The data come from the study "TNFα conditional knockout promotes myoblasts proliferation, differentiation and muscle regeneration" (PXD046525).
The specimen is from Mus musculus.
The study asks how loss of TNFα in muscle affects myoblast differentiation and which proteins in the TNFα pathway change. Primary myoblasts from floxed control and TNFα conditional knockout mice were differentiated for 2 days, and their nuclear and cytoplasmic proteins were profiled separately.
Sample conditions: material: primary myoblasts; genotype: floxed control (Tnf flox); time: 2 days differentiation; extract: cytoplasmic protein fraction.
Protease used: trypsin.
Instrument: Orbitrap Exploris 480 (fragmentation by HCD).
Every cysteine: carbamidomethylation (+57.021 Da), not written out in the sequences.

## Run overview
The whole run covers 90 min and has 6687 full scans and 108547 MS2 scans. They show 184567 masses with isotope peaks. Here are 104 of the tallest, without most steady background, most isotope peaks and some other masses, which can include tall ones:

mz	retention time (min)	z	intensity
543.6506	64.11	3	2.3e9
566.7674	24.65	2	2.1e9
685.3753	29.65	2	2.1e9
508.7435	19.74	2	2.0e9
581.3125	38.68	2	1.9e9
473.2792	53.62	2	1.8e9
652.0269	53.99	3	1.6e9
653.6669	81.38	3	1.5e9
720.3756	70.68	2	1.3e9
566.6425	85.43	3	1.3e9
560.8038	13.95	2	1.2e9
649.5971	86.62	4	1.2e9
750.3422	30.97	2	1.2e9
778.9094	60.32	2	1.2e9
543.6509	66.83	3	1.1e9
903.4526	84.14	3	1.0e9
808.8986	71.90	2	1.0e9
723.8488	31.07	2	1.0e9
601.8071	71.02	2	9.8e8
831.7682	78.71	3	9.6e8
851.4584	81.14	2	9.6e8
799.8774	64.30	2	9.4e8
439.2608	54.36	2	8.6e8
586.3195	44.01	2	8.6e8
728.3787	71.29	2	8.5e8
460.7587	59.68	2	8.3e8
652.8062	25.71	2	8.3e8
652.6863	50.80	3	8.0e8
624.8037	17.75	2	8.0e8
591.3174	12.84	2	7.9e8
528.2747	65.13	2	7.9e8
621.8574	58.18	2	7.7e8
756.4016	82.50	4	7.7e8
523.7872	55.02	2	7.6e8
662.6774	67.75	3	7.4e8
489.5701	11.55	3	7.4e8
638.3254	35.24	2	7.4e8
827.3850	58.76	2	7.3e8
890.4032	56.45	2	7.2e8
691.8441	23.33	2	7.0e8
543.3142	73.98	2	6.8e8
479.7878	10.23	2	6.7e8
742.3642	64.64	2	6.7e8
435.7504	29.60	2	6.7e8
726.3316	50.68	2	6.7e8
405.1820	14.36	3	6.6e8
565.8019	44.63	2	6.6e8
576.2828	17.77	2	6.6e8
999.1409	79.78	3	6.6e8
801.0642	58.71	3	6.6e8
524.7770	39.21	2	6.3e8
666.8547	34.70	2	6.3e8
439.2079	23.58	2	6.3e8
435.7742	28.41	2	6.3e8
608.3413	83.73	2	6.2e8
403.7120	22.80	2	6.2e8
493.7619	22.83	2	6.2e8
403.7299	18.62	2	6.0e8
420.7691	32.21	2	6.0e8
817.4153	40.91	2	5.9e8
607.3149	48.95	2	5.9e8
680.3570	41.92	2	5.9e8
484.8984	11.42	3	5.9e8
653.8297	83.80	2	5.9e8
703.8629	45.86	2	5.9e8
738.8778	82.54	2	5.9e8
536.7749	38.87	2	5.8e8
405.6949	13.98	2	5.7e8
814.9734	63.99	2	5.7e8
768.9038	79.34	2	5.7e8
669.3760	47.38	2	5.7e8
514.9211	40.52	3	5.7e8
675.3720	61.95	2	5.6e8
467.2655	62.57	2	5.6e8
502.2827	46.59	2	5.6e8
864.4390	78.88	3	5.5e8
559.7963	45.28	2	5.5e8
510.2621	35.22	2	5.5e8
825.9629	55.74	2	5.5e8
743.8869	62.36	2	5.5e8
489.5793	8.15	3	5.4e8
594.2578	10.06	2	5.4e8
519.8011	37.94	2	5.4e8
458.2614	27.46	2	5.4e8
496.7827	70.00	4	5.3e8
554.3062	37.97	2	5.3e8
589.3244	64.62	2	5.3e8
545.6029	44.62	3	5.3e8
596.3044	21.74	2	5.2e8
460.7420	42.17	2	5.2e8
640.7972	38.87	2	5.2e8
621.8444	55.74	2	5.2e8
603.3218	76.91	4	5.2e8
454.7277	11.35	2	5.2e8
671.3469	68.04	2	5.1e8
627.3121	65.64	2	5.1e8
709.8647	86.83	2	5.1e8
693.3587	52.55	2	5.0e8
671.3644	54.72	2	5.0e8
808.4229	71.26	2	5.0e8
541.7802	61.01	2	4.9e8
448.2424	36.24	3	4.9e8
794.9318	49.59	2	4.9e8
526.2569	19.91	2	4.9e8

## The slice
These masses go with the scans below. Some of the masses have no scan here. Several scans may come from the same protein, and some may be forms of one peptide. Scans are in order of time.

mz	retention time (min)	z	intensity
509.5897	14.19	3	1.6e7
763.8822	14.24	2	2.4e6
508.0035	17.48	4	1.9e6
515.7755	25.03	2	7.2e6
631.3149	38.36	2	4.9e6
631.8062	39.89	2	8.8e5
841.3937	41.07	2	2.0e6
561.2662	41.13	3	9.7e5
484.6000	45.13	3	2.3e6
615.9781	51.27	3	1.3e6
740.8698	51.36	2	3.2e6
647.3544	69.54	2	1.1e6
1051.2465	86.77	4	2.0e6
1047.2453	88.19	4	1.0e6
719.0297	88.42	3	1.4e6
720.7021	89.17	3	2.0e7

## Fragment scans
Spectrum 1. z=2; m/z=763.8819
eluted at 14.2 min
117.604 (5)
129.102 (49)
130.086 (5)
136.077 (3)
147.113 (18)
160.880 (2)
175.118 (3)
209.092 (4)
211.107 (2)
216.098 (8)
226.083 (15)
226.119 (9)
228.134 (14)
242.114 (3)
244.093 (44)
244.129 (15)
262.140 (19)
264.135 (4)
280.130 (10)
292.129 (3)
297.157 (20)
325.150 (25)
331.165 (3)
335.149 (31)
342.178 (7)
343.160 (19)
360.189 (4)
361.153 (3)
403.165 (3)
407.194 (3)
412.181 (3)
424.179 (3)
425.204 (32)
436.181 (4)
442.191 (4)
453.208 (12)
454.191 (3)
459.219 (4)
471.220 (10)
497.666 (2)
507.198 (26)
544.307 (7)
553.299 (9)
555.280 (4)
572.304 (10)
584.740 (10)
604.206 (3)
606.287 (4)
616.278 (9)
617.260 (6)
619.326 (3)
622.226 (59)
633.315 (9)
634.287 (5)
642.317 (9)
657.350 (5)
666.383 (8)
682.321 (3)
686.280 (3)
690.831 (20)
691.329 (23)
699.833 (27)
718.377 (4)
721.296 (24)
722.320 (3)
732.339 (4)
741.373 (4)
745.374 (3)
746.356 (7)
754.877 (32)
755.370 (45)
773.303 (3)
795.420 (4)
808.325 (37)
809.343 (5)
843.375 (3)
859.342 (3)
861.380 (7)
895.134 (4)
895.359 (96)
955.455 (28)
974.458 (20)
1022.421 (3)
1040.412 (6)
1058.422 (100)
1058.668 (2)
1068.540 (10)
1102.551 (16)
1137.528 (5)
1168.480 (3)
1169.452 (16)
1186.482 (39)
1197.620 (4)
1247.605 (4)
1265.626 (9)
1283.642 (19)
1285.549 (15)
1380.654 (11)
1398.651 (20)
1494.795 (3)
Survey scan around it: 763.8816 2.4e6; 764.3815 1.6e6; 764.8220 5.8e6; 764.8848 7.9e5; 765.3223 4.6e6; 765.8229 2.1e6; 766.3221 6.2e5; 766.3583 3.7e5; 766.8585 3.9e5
Putative peptide: KDSQICELKYDK
Certainty: firm, 99%
Peaks accounted for:
147.11: y1 +K
262.14: y2 +D
425.20: y3 +Y
553.30: y4 +K
666.38: y5 +L
795.42: y6 +E
955.46: y7 +C
1068.54: y8 +I
1283.64: y10 +SQ
642.32: y10++
1398.65: y11 +D
699.83: y11++
244.13: b2 +KD
331.17: b3 +S
459.22: b4 +Q
572.30: b5 +I
732.34: b6 +C
861.38: b7 +E
974.46: b8 +L
1102.55: b9 +K
1265.63: b10 +Y
633.32: b10++
1380.65: b11 +D
690.83: b11++
129.10: y1-H2O
130.09: y1-NH3
407.19: y3-H2O
691.33: y11-NH3++
226.12: b2-H2O
442.19: b4-NH3
555.28: b5-NH3
843.38: b7-H2O
1247.61: b10-H2O
682.32: b11-NH3++
544.31: a5
754.88: p-H2O++
755.37: p-NH3++
403.17: int ICE
136.08: immonium Y

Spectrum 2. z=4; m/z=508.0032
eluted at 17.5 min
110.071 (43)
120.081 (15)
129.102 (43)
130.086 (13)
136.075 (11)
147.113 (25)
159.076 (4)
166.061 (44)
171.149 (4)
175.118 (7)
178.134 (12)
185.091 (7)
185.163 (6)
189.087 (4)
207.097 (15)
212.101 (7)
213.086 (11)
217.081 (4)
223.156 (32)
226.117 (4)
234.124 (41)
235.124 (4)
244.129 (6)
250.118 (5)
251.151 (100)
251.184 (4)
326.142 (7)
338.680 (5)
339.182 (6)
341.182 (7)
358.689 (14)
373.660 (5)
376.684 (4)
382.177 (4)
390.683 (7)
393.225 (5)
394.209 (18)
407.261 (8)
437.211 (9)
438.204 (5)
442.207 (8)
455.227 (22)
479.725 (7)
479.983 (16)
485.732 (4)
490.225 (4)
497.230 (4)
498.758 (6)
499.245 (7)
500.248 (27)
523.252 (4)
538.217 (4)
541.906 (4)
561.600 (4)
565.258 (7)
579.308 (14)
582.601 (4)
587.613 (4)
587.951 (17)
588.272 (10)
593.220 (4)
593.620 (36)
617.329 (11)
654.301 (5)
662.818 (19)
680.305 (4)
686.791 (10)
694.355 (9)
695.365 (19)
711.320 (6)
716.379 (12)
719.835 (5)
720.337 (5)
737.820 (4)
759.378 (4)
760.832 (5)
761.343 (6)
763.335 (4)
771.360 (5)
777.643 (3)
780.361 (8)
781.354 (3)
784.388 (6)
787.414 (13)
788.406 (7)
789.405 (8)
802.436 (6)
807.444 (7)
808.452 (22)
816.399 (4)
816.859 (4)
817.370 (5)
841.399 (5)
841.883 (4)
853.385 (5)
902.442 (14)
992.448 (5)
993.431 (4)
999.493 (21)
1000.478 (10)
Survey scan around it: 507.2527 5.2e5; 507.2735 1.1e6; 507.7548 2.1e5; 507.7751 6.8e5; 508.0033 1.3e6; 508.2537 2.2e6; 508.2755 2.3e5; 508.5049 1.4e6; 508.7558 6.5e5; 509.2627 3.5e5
Putative peptide: LHPDKNPNNPN(+0.98)AHGDFLK
Certainty: firm, 99%
Peaks accounted for:
147.11: y1 +K
407.26: y3 +FL
579.31: y5 +GD
716.38: y6 +H
358.69: y6++
787.41: y7 +A
394.21: y7++
902.44: y8 +N(+0.98)
999.49: y9 +P
500.25: y9++
662.82: y12++ +PNN
442.21: y12+++
719.84: y13++ +N
841.40: y15++ +DK
593.62: y16+++ +P
251.15: b2 +LH
802.44: b7
129.10: y1-H2O
130.09: y1-NH3
654.30: y12-NH3++
711.32: y13-NH3++
223.16: a2
185.09: int PD-CO
212.10: int NP
213.09: int PD
244.13: int DK
341.18: int PDK
455.23: int PDKN
110.07: immonium H
120.08: immonium F
720.34: y13++ isotope

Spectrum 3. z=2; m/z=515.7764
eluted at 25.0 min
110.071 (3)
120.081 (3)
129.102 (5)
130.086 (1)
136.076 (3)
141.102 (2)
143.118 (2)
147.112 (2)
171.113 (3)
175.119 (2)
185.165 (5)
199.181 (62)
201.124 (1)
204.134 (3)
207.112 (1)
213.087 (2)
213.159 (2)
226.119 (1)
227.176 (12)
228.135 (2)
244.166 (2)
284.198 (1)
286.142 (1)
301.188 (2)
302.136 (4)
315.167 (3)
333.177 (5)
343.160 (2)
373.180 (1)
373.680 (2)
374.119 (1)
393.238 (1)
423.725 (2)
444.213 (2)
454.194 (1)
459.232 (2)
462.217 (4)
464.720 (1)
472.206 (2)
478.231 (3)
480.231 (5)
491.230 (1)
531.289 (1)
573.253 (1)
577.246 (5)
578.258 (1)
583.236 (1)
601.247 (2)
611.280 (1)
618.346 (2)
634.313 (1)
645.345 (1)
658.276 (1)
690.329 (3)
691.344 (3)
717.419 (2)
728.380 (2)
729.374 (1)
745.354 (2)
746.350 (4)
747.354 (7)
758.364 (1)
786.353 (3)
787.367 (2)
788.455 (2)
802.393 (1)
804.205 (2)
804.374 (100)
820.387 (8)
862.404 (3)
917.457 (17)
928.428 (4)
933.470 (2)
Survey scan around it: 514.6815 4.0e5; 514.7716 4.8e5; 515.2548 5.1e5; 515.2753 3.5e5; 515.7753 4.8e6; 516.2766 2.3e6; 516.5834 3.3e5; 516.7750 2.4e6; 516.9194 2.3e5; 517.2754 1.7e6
Putative peptide: IIGGLDEEGK
Certainty: firm, 99%
Peaks accounted for:
147.11: y1 +K
204.13: y2 +G
333.18: y3 +E
462.22: y4 +E
577.25: y5 +D
690.33: y6 +L
747.35: y7 +G
804.37: y8 +G
917.46: y9 +I
459.23: y9++
227.18: b2 +II
284.20: b3 +G
129.10: y1-H2O
130.09: y1-NH3
315.17: y3-H2O
444.21: y4-H2O
199.18: a2
143.12: int IG-CO
171.11: int IG
228.14: int IGG
286.14: int GLD
343.16: int GGLD
374.12: int DEE

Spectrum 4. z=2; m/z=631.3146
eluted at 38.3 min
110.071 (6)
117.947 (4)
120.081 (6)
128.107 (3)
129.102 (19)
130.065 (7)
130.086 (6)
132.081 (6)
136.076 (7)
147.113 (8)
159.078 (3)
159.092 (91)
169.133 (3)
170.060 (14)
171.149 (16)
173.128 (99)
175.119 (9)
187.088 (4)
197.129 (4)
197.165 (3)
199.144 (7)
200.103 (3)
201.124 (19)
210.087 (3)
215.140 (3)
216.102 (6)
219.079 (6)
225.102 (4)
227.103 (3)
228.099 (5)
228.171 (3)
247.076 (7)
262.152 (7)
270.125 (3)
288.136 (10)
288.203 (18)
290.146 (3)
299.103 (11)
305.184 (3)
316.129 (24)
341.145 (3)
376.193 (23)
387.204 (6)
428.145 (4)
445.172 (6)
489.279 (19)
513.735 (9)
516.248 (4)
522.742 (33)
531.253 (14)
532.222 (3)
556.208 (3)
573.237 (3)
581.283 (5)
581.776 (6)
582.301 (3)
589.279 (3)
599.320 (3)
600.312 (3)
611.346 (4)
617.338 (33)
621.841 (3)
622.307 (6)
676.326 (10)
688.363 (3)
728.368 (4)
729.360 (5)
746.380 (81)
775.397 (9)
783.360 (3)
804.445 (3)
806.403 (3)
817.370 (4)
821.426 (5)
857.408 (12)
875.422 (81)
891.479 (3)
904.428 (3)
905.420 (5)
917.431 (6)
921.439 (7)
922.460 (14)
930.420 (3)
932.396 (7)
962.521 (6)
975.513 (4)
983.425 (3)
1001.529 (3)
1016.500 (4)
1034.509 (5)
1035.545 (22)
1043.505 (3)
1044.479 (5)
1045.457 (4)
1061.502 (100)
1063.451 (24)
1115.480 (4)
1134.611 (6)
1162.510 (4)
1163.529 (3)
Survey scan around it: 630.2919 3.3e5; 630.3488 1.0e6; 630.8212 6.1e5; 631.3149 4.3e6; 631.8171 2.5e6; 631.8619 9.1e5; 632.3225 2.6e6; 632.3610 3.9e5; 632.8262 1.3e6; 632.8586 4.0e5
Putative peptide: SIWEEQINSR
Certainty: firm, 99%
Peaks accounted for:
175.12: y1 +R
262.15: y2 +S
376.19: y3 +N
489.28: y4 +I
617.34: y5 +Q
746.38: y6 +E
875.42: y7 +E
1061.50: y8 +W
531.25: y8++
201.12: b2 +SI
387.20: b3 +W
516.25: b4 +E
600.31: y5-NH3
728.37: y6-H2O
729.36: y6-NH3
857.41: y7-H2O
1044.48: y8-NH3
522.74: y8-NH3++
173.13: a2
622.31: p-H2O++
288.14: int WE-CO
316.13: int WE
445.17: int WEE
159.09: immonium W

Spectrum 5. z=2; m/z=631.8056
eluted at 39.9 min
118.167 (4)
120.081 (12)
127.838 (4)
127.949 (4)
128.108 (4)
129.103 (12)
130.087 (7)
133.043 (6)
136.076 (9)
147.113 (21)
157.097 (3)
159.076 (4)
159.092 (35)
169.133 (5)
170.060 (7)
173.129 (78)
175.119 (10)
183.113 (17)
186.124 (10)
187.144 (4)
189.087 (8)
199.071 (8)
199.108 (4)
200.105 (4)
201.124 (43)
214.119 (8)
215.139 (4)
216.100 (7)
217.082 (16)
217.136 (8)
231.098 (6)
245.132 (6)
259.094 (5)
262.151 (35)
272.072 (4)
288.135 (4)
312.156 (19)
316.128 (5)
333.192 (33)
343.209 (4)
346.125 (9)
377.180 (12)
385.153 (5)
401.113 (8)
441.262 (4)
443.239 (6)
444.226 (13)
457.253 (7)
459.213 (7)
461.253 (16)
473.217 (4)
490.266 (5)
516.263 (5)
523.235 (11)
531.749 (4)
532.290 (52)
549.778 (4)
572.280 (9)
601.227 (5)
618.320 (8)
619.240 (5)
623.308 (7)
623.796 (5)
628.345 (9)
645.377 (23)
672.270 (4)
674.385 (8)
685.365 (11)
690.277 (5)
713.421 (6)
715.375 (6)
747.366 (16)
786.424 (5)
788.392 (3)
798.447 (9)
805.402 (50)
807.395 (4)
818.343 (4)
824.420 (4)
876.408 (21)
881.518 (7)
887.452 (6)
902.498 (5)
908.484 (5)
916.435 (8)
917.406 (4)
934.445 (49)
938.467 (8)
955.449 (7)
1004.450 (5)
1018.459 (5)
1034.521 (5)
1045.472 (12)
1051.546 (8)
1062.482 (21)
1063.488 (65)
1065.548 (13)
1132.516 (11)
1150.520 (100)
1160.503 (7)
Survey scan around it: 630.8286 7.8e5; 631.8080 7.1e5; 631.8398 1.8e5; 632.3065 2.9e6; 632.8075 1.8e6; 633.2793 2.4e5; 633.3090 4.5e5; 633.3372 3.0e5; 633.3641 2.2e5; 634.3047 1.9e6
Compared with scan 4, this peptide measures about 0.98 Da heavier. The peaks in common include that scan's b2, y1 and y2. Shifted by that mass: scan 4's y3 to 377.18, y4 to 490.27, y5 to 618.32, y6 to 747.37, y7 to 876.41.
Putative peptide: SIWEEQIN(+0.98)SR
Certainty: firm, 99%
Peaks accounted for:
175.12: y1 +R
262.15: y2 +S
377.18: y3 +N(+0.98)
490.27: y4 +I
618.32: y5 +Q
747.37: y6 +E
876.41: y7 +E
1062.48: y8 +W
531.75: y8++
201.12: b2 +SI
1045.47: y8-NH3
523.24: y8-NH3++
183.11: b2-H2O
173.13: a2
159.09: immonium W

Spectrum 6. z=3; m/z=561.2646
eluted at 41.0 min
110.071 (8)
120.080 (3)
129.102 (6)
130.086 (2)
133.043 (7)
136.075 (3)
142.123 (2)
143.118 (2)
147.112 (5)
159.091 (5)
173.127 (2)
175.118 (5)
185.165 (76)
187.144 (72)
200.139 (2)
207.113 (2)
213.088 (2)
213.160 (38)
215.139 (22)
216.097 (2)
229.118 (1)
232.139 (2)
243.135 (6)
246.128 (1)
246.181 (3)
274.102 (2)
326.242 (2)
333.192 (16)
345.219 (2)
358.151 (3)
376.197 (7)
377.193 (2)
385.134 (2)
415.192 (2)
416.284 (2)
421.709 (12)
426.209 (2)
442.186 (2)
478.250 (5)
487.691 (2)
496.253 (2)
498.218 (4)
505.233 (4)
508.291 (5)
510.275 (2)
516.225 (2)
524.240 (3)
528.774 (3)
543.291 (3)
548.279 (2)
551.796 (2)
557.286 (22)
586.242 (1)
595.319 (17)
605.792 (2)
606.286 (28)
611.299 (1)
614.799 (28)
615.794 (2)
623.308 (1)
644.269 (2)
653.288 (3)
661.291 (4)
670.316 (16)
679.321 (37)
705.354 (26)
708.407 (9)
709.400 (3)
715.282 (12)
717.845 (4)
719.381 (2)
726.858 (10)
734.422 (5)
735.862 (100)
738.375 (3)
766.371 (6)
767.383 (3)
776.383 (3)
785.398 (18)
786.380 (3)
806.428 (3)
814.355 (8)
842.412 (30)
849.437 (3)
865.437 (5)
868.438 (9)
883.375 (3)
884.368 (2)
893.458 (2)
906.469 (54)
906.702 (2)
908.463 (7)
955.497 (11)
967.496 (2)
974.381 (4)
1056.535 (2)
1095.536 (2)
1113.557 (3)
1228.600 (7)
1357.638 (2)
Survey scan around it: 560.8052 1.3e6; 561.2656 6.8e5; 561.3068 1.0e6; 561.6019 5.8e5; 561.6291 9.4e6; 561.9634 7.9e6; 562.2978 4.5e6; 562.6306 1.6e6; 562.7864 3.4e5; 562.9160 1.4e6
Putative peptide: RPGDCEVCISYLGR
Certainty: good, 90%
Peaks accounted for:
175.12: y1 +R
232.14: y2 +G
345.22: y3 +L
508.29: y4 +Y
595.32: y5 +S
708.41: y6 +I
868.44: y7 +C
967.50: y8 +V
426.21: b4
586.24: b5 +C
715.28: b6 +E
358.15: b6++
814.36: b7 +V
974.38: b8 +C
487.69: b8++
133.04: immonium C(cam)
136.08: immonium Y

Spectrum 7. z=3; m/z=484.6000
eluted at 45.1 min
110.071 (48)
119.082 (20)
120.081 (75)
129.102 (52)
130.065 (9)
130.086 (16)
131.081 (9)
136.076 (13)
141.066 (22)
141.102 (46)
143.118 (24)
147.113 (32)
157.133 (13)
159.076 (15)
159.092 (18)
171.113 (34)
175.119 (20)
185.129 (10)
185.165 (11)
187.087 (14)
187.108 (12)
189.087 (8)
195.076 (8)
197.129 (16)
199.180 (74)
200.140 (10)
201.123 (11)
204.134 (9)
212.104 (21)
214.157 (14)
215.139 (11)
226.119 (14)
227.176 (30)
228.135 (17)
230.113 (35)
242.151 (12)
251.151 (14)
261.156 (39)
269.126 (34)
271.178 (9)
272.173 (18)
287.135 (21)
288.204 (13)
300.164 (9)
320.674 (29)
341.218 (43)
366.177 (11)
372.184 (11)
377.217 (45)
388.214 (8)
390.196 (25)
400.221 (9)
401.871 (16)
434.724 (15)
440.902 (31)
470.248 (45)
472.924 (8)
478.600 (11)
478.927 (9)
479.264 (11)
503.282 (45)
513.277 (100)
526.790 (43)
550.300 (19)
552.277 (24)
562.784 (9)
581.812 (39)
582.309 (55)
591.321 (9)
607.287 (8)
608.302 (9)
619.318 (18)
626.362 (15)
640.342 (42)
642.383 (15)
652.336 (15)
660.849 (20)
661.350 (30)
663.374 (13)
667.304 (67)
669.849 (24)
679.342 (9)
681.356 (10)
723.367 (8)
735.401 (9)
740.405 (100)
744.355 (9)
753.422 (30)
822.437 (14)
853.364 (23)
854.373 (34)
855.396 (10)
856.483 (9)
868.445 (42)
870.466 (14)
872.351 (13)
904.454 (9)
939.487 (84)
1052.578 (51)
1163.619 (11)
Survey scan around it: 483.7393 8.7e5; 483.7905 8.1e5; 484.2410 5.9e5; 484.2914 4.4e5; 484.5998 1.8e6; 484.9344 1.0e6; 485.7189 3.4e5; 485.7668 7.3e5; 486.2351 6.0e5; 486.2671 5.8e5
Putative peptide: LGTQLADLHLENK
Certainty: firm, 99%
Peaks accounted for:
147.11: y1 +K
261.16: y2 +N
131.08: y2++
390.20: y3 +E
503.28: y4 +L
640.34: y5 +H
320.67: y5++
753.42: y6 +L
377.22: y6++
868.45: y7 +D
434.72: y7++
939.49: y8 +A
470.25: y8++
1052.58: y9 +L
526.79: y9++
669.85: y12++ +GTQ
171.11: b2 +LG
400.22: b4 +TQ
129.10: y1-H2O
130.09: y1-NH3
372.18: y3-H2O
187.09: y3-NH3++
1163.62: y10-NH3
581.81: y10-H2O++
582.31: y10-NH3++
660.85: y12-H2O++
661.35: y12-NH3++
681.36: b7-H2O
143.12: a2
478.60: p-H2O+++
478.93: p-NH3+++
269.13: int GTQ-H2O
287.14: int GTQ
366.18: int DLH
479.26: int DLHL
110.07: immonium H

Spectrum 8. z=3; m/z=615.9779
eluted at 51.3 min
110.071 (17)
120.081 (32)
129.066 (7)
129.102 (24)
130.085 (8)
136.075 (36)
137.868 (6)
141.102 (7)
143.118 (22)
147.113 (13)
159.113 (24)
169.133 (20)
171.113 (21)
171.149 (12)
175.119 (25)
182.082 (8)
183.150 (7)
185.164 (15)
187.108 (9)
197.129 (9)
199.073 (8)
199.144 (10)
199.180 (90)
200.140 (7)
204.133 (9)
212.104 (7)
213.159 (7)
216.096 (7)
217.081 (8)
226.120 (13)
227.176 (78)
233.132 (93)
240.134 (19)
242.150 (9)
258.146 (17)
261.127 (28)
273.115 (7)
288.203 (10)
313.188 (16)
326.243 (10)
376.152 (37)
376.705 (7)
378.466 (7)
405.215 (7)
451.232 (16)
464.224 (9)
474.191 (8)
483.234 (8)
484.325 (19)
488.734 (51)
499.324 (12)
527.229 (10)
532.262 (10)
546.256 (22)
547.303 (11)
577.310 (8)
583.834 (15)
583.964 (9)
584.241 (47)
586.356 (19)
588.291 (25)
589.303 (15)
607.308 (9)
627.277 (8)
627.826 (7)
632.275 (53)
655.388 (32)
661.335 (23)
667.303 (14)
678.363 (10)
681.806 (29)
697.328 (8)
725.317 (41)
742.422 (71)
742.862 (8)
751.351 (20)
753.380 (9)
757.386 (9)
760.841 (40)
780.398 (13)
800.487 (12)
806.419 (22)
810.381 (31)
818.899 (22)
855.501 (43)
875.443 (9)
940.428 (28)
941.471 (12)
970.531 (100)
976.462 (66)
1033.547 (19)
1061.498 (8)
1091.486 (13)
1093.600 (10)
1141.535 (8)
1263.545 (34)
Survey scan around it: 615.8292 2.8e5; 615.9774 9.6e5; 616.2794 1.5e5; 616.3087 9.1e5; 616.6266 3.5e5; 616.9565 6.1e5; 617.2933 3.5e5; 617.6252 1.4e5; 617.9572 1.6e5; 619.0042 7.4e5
Putative peptide: LLVASVGDDPQYHFER
Certainty: firm, 99%
Peaks accounted for:
175.12: y1 +R
451.23: y3 +FE
226.12: y3++
588.29: y4 +H
751.35: y5 +Y
976.46: y7 +PQ
488.73: y7++
1091.49: y8 +D
546.26: y8++
1263.55: y10 +GD
632.28: y10++
681.81: y11++ +V
725.32: y12++ +S
760.84: y13++ +A
810.38: y14++ +V
227.18: b2 +LL
326.24: b3 +V
199.18: a2
240.13: int VAS-H2O
258.15: int VAS
110.07: immonium H
120.08: immonium F
136.08: immonium Y

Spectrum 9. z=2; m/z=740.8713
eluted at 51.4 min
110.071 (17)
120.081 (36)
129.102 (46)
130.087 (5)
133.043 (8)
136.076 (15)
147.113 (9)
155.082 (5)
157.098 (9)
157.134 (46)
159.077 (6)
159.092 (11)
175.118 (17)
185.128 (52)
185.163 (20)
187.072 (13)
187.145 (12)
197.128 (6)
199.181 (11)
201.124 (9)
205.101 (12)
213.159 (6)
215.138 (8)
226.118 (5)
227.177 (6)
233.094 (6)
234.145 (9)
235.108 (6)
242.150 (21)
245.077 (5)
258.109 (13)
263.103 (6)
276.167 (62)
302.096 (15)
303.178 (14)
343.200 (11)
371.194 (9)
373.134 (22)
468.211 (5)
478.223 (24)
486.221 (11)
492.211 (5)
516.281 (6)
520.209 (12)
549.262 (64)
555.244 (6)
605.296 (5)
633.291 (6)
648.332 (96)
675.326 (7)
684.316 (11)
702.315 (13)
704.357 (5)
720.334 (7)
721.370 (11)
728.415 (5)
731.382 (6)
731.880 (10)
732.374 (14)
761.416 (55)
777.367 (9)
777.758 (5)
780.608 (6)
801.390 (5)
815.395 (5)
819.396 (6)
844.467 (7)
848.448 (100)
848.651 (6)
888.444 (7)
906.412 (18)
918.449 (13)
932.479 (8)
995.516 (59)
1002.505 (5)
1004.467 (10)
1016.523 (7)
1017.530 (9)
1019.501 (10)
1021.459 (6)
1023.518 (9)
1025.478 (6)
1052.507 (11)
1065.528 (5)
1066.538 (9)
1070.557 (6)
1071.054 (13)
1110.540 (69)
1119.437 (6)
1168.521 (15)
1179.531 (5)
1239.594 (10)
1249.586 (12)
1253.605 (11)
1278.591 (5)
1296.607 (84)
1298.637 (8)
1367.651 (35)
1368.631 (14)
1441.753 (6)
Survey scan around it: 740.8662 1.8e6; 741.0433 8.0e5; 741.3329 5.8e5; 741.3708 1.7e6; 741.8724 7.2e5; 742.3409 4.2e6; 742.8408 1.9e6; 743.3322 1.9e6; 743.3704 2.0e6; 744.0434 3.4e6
Putative peptide: IAGEDFSIVASDTR
Certainty: firm, 99%
Peaks accounted for:
175.12: y1 +R
276.17: y2 +T
478.22: y4 +SD
549.26: y5 +A
648.33: y6 +V
761.42: y7 +I
848.45: y8 +S
995.52: y9 +F
1110.54: y10 +D
1239.59: y11 +E
1296.61: y12 +G
1367.65: y13 +A
684.32: y13++
185.13: b2 +IA
242.15: b3 +G
371.19: b4 +E
486.22: b5 +D
633.29: b6 +F
720.33: b7 +S
932.48: b9 +IV
1278.59: y12-H2O
675.33: y13-H2O++
468.21: b5-H2O
702.32: b7-H2O
815.40: b8-H2O
157.13: a2
343.20: a4
605.30: a6
159.08: int AS
185.16: int IV-CO
187.07: int GE
201.12: int SI
213.16: int IV
235.11: int FS
245.08: int ED
258.11: int AGE
263.10: int DF
302.10: int GED
373.13: int AGED
120.08: immonium F

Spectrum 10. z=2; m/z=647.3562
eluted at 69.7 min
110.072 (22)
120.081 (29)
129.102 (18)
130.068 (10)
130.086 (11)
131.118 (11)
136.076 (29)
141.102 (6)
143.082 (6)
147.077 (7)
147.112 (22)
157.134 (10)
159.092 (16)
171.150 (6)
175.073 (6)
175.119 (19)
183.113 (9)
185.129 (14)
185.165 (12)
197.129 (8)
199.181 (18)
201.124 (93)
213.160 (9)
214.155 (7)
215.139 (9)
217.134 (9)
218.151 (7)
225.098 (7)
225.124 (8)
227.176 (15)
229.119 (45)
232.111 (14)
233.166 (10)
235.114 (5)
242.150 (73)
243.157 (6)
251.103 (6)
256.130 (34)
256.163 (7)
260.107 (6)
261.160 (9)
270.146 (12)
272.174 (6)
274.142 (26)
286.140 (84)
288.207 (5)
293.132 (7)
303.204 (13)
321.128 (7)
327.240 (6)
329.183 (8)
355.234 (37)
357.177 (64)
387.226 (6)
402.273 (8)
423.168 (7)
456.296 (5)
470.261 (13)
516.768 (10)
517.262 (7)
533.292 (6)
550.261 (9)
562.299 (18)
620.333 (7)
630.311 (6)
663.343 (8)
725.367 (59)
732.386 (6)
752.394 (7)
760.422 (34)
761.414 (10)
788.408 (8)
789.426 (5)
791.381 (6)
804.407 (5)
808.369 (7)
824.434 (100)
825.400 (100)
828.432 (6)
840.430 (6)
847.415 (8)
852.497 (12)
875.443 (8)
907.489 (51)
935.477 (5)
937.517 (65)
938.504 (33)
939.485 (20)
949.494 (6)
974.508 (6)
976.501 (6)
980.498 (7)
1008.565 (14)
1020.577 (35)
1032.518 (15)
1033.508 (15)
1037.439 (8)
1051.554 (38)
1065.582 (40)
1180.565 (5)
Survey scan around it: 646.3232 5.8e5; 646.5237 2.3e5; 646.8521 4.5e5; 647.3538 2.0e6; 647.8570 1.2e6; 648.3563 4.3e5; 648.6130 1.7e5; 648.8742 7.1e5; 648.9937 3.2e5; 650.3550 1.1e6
Putative peptide: SSVLFLNSLDAK
Certainty: firm, 99%
Peaks accounted for:
147.11: y1 +K
218.15: y2 +A
533.29: y5 +SLD
760.42: y7 +LN
907.49: y8 +F
1020.58: y9 +L
175.07: b2 +SS
274.14: b3 +V
387.23: b4 +L
761.41: b7 +FLN
129.10: y1-H2O
130.09: y1-NH3
201.12: y2-NH3
630.31: y6-NH3
256.13: b3-H2O
147.08: a2
120.08: immonium F

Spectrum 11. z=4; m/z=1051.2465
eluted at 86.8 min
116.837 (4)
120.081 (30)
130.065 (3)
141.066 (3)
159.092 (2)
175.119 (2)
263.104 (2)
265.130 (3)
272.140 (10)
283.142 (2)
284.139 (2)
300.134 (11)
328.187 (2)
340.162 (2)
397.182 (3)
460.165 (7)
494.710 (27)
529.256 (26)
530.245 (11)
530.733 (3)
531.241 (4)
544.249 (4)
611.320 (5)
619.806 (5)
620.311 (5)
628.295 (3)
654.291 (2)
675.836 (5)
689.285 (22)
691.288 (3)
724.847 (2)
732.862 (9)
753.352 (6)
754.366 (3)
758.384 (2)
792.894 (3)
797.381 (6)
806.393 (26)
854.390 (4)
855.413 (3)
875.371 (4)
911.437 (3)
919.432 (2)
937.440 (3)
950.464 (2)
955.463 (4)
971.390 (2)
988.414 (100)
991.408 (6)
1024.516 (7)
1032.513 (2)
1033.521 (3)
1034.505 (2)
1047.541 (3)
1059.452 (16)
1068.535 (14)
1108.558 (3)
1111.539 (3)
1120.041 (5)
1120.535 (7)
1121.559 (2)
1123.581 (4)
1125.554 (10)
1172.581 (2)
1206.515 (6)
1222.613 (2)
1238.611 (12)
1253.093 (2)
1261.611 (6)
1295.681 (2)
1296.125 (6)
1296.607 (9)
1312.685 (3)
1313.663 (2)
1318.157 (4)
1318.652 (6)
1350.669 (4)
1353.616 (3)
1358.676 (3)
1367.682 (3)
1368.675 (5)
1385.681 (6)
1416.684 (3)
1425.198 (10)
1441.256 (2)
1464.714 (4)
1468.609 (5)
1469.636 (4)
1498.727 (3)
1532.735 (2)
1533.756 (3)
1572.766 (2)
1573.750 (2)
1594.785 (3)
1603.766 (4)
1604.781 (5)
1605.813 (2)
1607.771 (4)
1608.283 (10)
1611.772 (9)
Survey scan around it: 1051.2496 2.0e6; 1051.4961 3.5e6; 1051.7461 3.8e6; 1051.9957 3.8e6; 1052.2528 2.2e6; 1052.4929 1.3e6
Putative peptide: ESVNSHVTTLGPQNFPASDKEPWLVDFFAP(+15.99)WCPPCR
Certainty: good, 85%
Peaks accounted for:
175.12: y1 +R
529.26: y4 +PPC
265.13: y4++
689.29: y5 +C
875.37: y6 +W
988.41: y7 +P(+15.99)
494.71: y7++
1059.45: y8 +A
1206.52: y9 +F
1468.61: y11 +DF
654.29: b6
753.35: b7 +V
854.39: b8 +T
955.46: b9 +T
1068.54: b10 +L
1125.55: b11 +G
1222.61: b12 +P
1350.67: b13 +Q
675.84: b13++
1464.71: b14 +N
732.86: b14++
1611.77: b15 +F
806.39: b15++
1120.04: b21++
1261.61: b23++ +PW
1318.16: b24++ +L
1367.68: b25++ +V
1425.20: b26++ +D
950.46: b26+++
1498.73: b27++ +F
1607.77: b29++ +FA
971.39: y7-NH3
937.44: b9-H2O
797.38: b15-H2O++
1111.54: b21-NH3++
1253.09: b23-NH3++
1358.68: b25-H2O++
1416.68: b26-NH3++
263.10: int DF
272.14: int P(+15.99)W-CO
283.14: int GPQ
284.14: int PW
300.13: int P(+15.99)W
328.19: int LVD
340.16: int PQN
397.18: int GPQN
460.17: int P(+15.99)WC
611.32: int PWLVD
628.30: int PASDKE
758.38: int PWLVDF
120.08: immonium F
159.09: immonium W
1120.54: b21++ isotope
1318.65: b24++ isotope
1608.28: b29++ isotope

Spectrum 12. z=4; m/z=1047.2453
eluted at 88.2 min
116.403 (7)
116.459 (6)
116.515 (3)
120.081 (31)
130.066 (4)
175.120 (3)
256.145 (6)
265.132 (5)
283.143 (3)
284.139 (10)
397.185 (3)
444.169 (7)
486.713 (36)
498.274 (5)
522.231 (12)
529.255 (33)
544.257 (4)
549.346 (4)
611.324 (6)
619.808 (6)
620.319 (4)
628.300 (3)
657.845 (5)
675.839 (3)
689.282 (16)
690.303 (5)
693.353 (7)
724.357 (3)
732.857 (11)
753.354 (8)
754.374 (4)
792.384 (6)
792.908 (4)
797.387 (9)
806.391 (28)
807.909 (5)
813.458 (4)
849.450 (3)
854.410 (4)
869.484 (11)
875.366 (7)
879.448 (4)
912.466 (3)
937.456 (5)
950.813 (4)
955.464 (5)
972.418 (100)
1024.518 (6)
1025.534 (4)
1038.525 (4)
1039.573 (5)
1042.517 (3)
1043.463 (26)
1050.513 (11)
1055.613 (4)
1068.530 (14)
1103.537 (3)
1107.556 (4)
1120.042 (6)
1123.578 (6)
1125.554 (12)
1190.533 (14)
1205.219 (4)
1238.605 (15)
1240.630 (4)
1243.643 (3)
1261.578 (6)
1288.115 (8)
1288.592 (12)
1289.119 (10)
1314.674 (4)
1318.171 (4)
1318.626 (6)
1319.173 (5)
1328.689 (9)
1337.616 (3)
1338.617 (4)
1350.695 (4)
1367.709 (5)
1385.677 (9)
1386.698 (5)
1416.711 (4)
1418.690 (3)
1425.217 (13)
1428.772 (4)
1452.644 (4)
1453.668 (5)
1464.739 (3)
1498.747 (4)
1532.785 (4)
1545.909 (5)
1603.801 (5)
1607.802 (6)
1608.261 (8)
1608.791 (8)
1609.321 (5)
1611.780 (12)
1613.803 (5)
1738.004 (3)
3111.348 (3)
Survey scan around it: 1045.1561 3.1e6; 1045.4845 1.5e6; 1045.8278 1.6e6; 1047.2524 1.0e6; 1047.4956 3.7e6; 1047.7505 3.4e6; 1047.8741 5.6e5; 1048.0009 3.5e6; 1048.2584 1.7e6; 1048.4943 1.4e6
Against scan 11, the neutral mass is about 16.00 Da lighter. Recurring here: scan 11's b26++, b27++, b29++, y1, y4, y4++, y5 and y6. Shifted by that mass, divided by the ion's charge: that scan's y7 to 972.42, y7++ to 486.71, y8 to 1043.46, y9 to 1190.53.
Putative peptide: ESVNSHVTTLGPQNFPASDKEPWLVDFFAPWCPPCR
Certainty: firm, 99%
Peaks accounted for:
175.12: y1 +R
529.26: y4 +PPC
265.13: y4++
689.28: y5 +C
875.37: y6 +W
972.42: y7 +P
486.71: y7++
1043.46: y8 +A
522.23: y8++
1190.53: y9 +F
1337.62: y10 +F
1452.64: y11 +D
1288.12: y21++
753.35: b7
854.41: b8 +T
955.46: b9 +T
1068.53: b10 +L
1125.55: b11 +G
675.84: b13++ +PQ
732.86: b14++ +N
1611.78: b15 +F
806.39: b15++
1120.04: b21++
1261.58: b23++ +PW
1425.22: b26++ +LVD
1498.75: b27++ +F
1607.80: b29++ +FA
937.46: b9-H2O
1050.51: b10-H2O
1107.56: b11-H2O
724.36: b14-NH3++
797.39: b15-H2O++
256.15: int PW-CO
283.14: int GPQ
284.14: int PW
397.19: int GPQN
444.17: int PWC
611.32: int PWLVD
628.30: int PASDKE
120.08: immonium F
1338.62: y10 isotope

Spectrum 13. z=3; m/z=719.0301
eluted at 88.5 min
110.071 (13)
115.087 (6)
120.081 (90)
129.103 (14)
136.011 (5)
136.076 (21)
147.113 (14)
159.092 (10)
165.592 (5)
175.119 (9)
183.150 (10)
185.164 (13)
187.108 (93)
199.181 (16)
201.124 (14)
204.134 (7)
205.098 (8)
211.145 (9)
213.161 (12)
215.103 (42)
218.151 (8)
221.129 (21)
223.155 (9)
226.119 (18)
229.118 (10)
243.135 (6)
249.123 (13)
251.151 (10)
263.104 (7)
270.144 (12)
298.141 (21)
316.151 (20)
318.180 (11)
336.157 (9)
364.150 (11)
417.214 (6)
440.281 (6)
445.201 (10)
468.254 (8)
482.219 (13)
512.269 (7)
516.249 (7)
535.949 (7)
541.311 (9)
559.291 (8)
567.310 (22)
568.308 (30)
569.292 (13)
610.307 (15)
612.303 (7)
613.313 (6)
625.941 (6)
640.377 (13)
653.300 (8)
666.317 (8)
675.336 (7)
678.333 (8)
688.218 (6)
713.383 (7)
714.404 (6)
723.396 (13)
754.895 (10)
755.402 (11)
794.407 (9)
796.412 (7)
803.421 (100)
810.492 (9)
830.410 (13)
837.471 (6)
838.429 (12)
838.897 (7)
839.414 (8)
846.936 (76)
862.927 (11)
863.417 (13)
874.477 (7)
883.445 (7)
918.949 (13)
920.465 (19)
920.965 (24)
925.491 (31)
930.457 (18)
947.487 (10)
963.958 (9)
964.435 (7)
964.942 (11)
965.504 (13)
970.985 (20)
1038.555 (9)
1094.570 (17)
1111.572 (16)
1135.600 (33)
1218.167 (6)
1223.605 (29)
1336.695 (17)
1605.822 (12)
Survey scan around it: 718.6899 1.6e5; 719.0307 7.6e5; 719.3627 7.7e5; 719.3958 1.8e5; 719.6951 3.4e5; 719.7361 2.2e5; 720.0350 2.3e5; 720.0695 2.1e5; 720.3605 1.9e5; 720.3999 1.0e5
Putative peptide: DVTFSPATIEEELIKFCR
Certainty: firm, 99%
Peaks accounted for:
175.12: y1 +R
482.22: y3 +FC
610.31: y4 +K
723.40: y5 +I
1094.57: y8 +EEL
1223.61: y9 +E
612.30: y9++
1336.70: y10 +I
754.90: y12++ +AT
1605.82: y13 +P
803.42: y13++
846.94: y14++ +S
920.47: y15++ +F
970.99: y16++ +T
215.10: b2 +DV
316.15: b3 +T
794.41: y13-H2O++
838.43: y14-NH3++
298.14: b3-H2O
187.11: a2
201.12: int VT
221.13: int TF-CO
243.14: int IE
249.12: int TF
270.14: int PAT
336.16: int TFS
512.27: int PATIE
120.08: immonium F
755.40: y12++ isotope
920.97: y15++ isotope

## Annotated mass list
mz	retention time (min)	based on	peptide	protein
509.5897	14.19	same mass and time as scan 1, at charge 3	KDSQICELKYDK	Manf
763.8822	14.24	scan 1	KDSQICELKYDK	Manf
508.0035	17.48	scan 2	LHPDKNPNNPN(+0.98)AHGDFLK	Dnajc10
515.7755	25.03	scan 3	IIGGLDEEGK	Psmb1
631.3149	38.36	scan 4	SIWEEQINSR	Dnajc10
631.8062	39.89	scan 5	SIWEEQIN(+0.98)SR	Dnajc10
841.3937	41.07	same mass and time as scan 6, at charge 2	RPGDCEVCISYLGR	Manf
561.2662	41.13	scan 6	RPGDCEVCISYLGR	Manf
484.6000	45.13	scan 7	LGTQLADLHLENK	Fn3krp
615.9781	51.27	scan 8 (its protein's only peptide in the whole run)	LLVASVGDDPQYHFER	Blzf1 (rests on one peptide)
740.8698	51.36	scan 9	IAGEDFSIVASDTR	Psmb1
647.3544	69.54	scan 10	SSVLFLNSLDAK	Dnajc10
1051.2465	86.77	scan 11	ESVNSHVTTLGPQNFPASDKEPWLVDFFAP(+15.99)WCPPCR	Dnajc10
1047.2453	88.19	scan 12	ESVNSHVTTLGPQNFPASDKEPWLVDFFAPWCPPCR	Dnajc10
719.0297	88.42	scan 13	DVTFSPATIEEELIKFCR	Manf
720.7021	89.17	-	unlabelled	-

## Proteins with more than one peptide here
- Scans 1, 6 and 13: 3 peptides of Mesencephalic astrocyte-derived neurotrophic factor (Manf, Q9CXI5). These scans cover residues 23-36, 45-62 and 109-120 of its 179 residues.
- Scans 2, 4, 5, 10, 11 and 12: 4 peptides of DnaJ homolog subfamily C member 10 (Dnajc10, Q9DC23). These scans cover residues 62-79, 326-337, 449-484 and 757-766 of its 793 residues.
- Scans 3 and 9: 2 peptides of Proteasome subunit beta type-1 (Psmb1, O09061). These scans cover residues 42-55 and 136-145 of its 240 residues.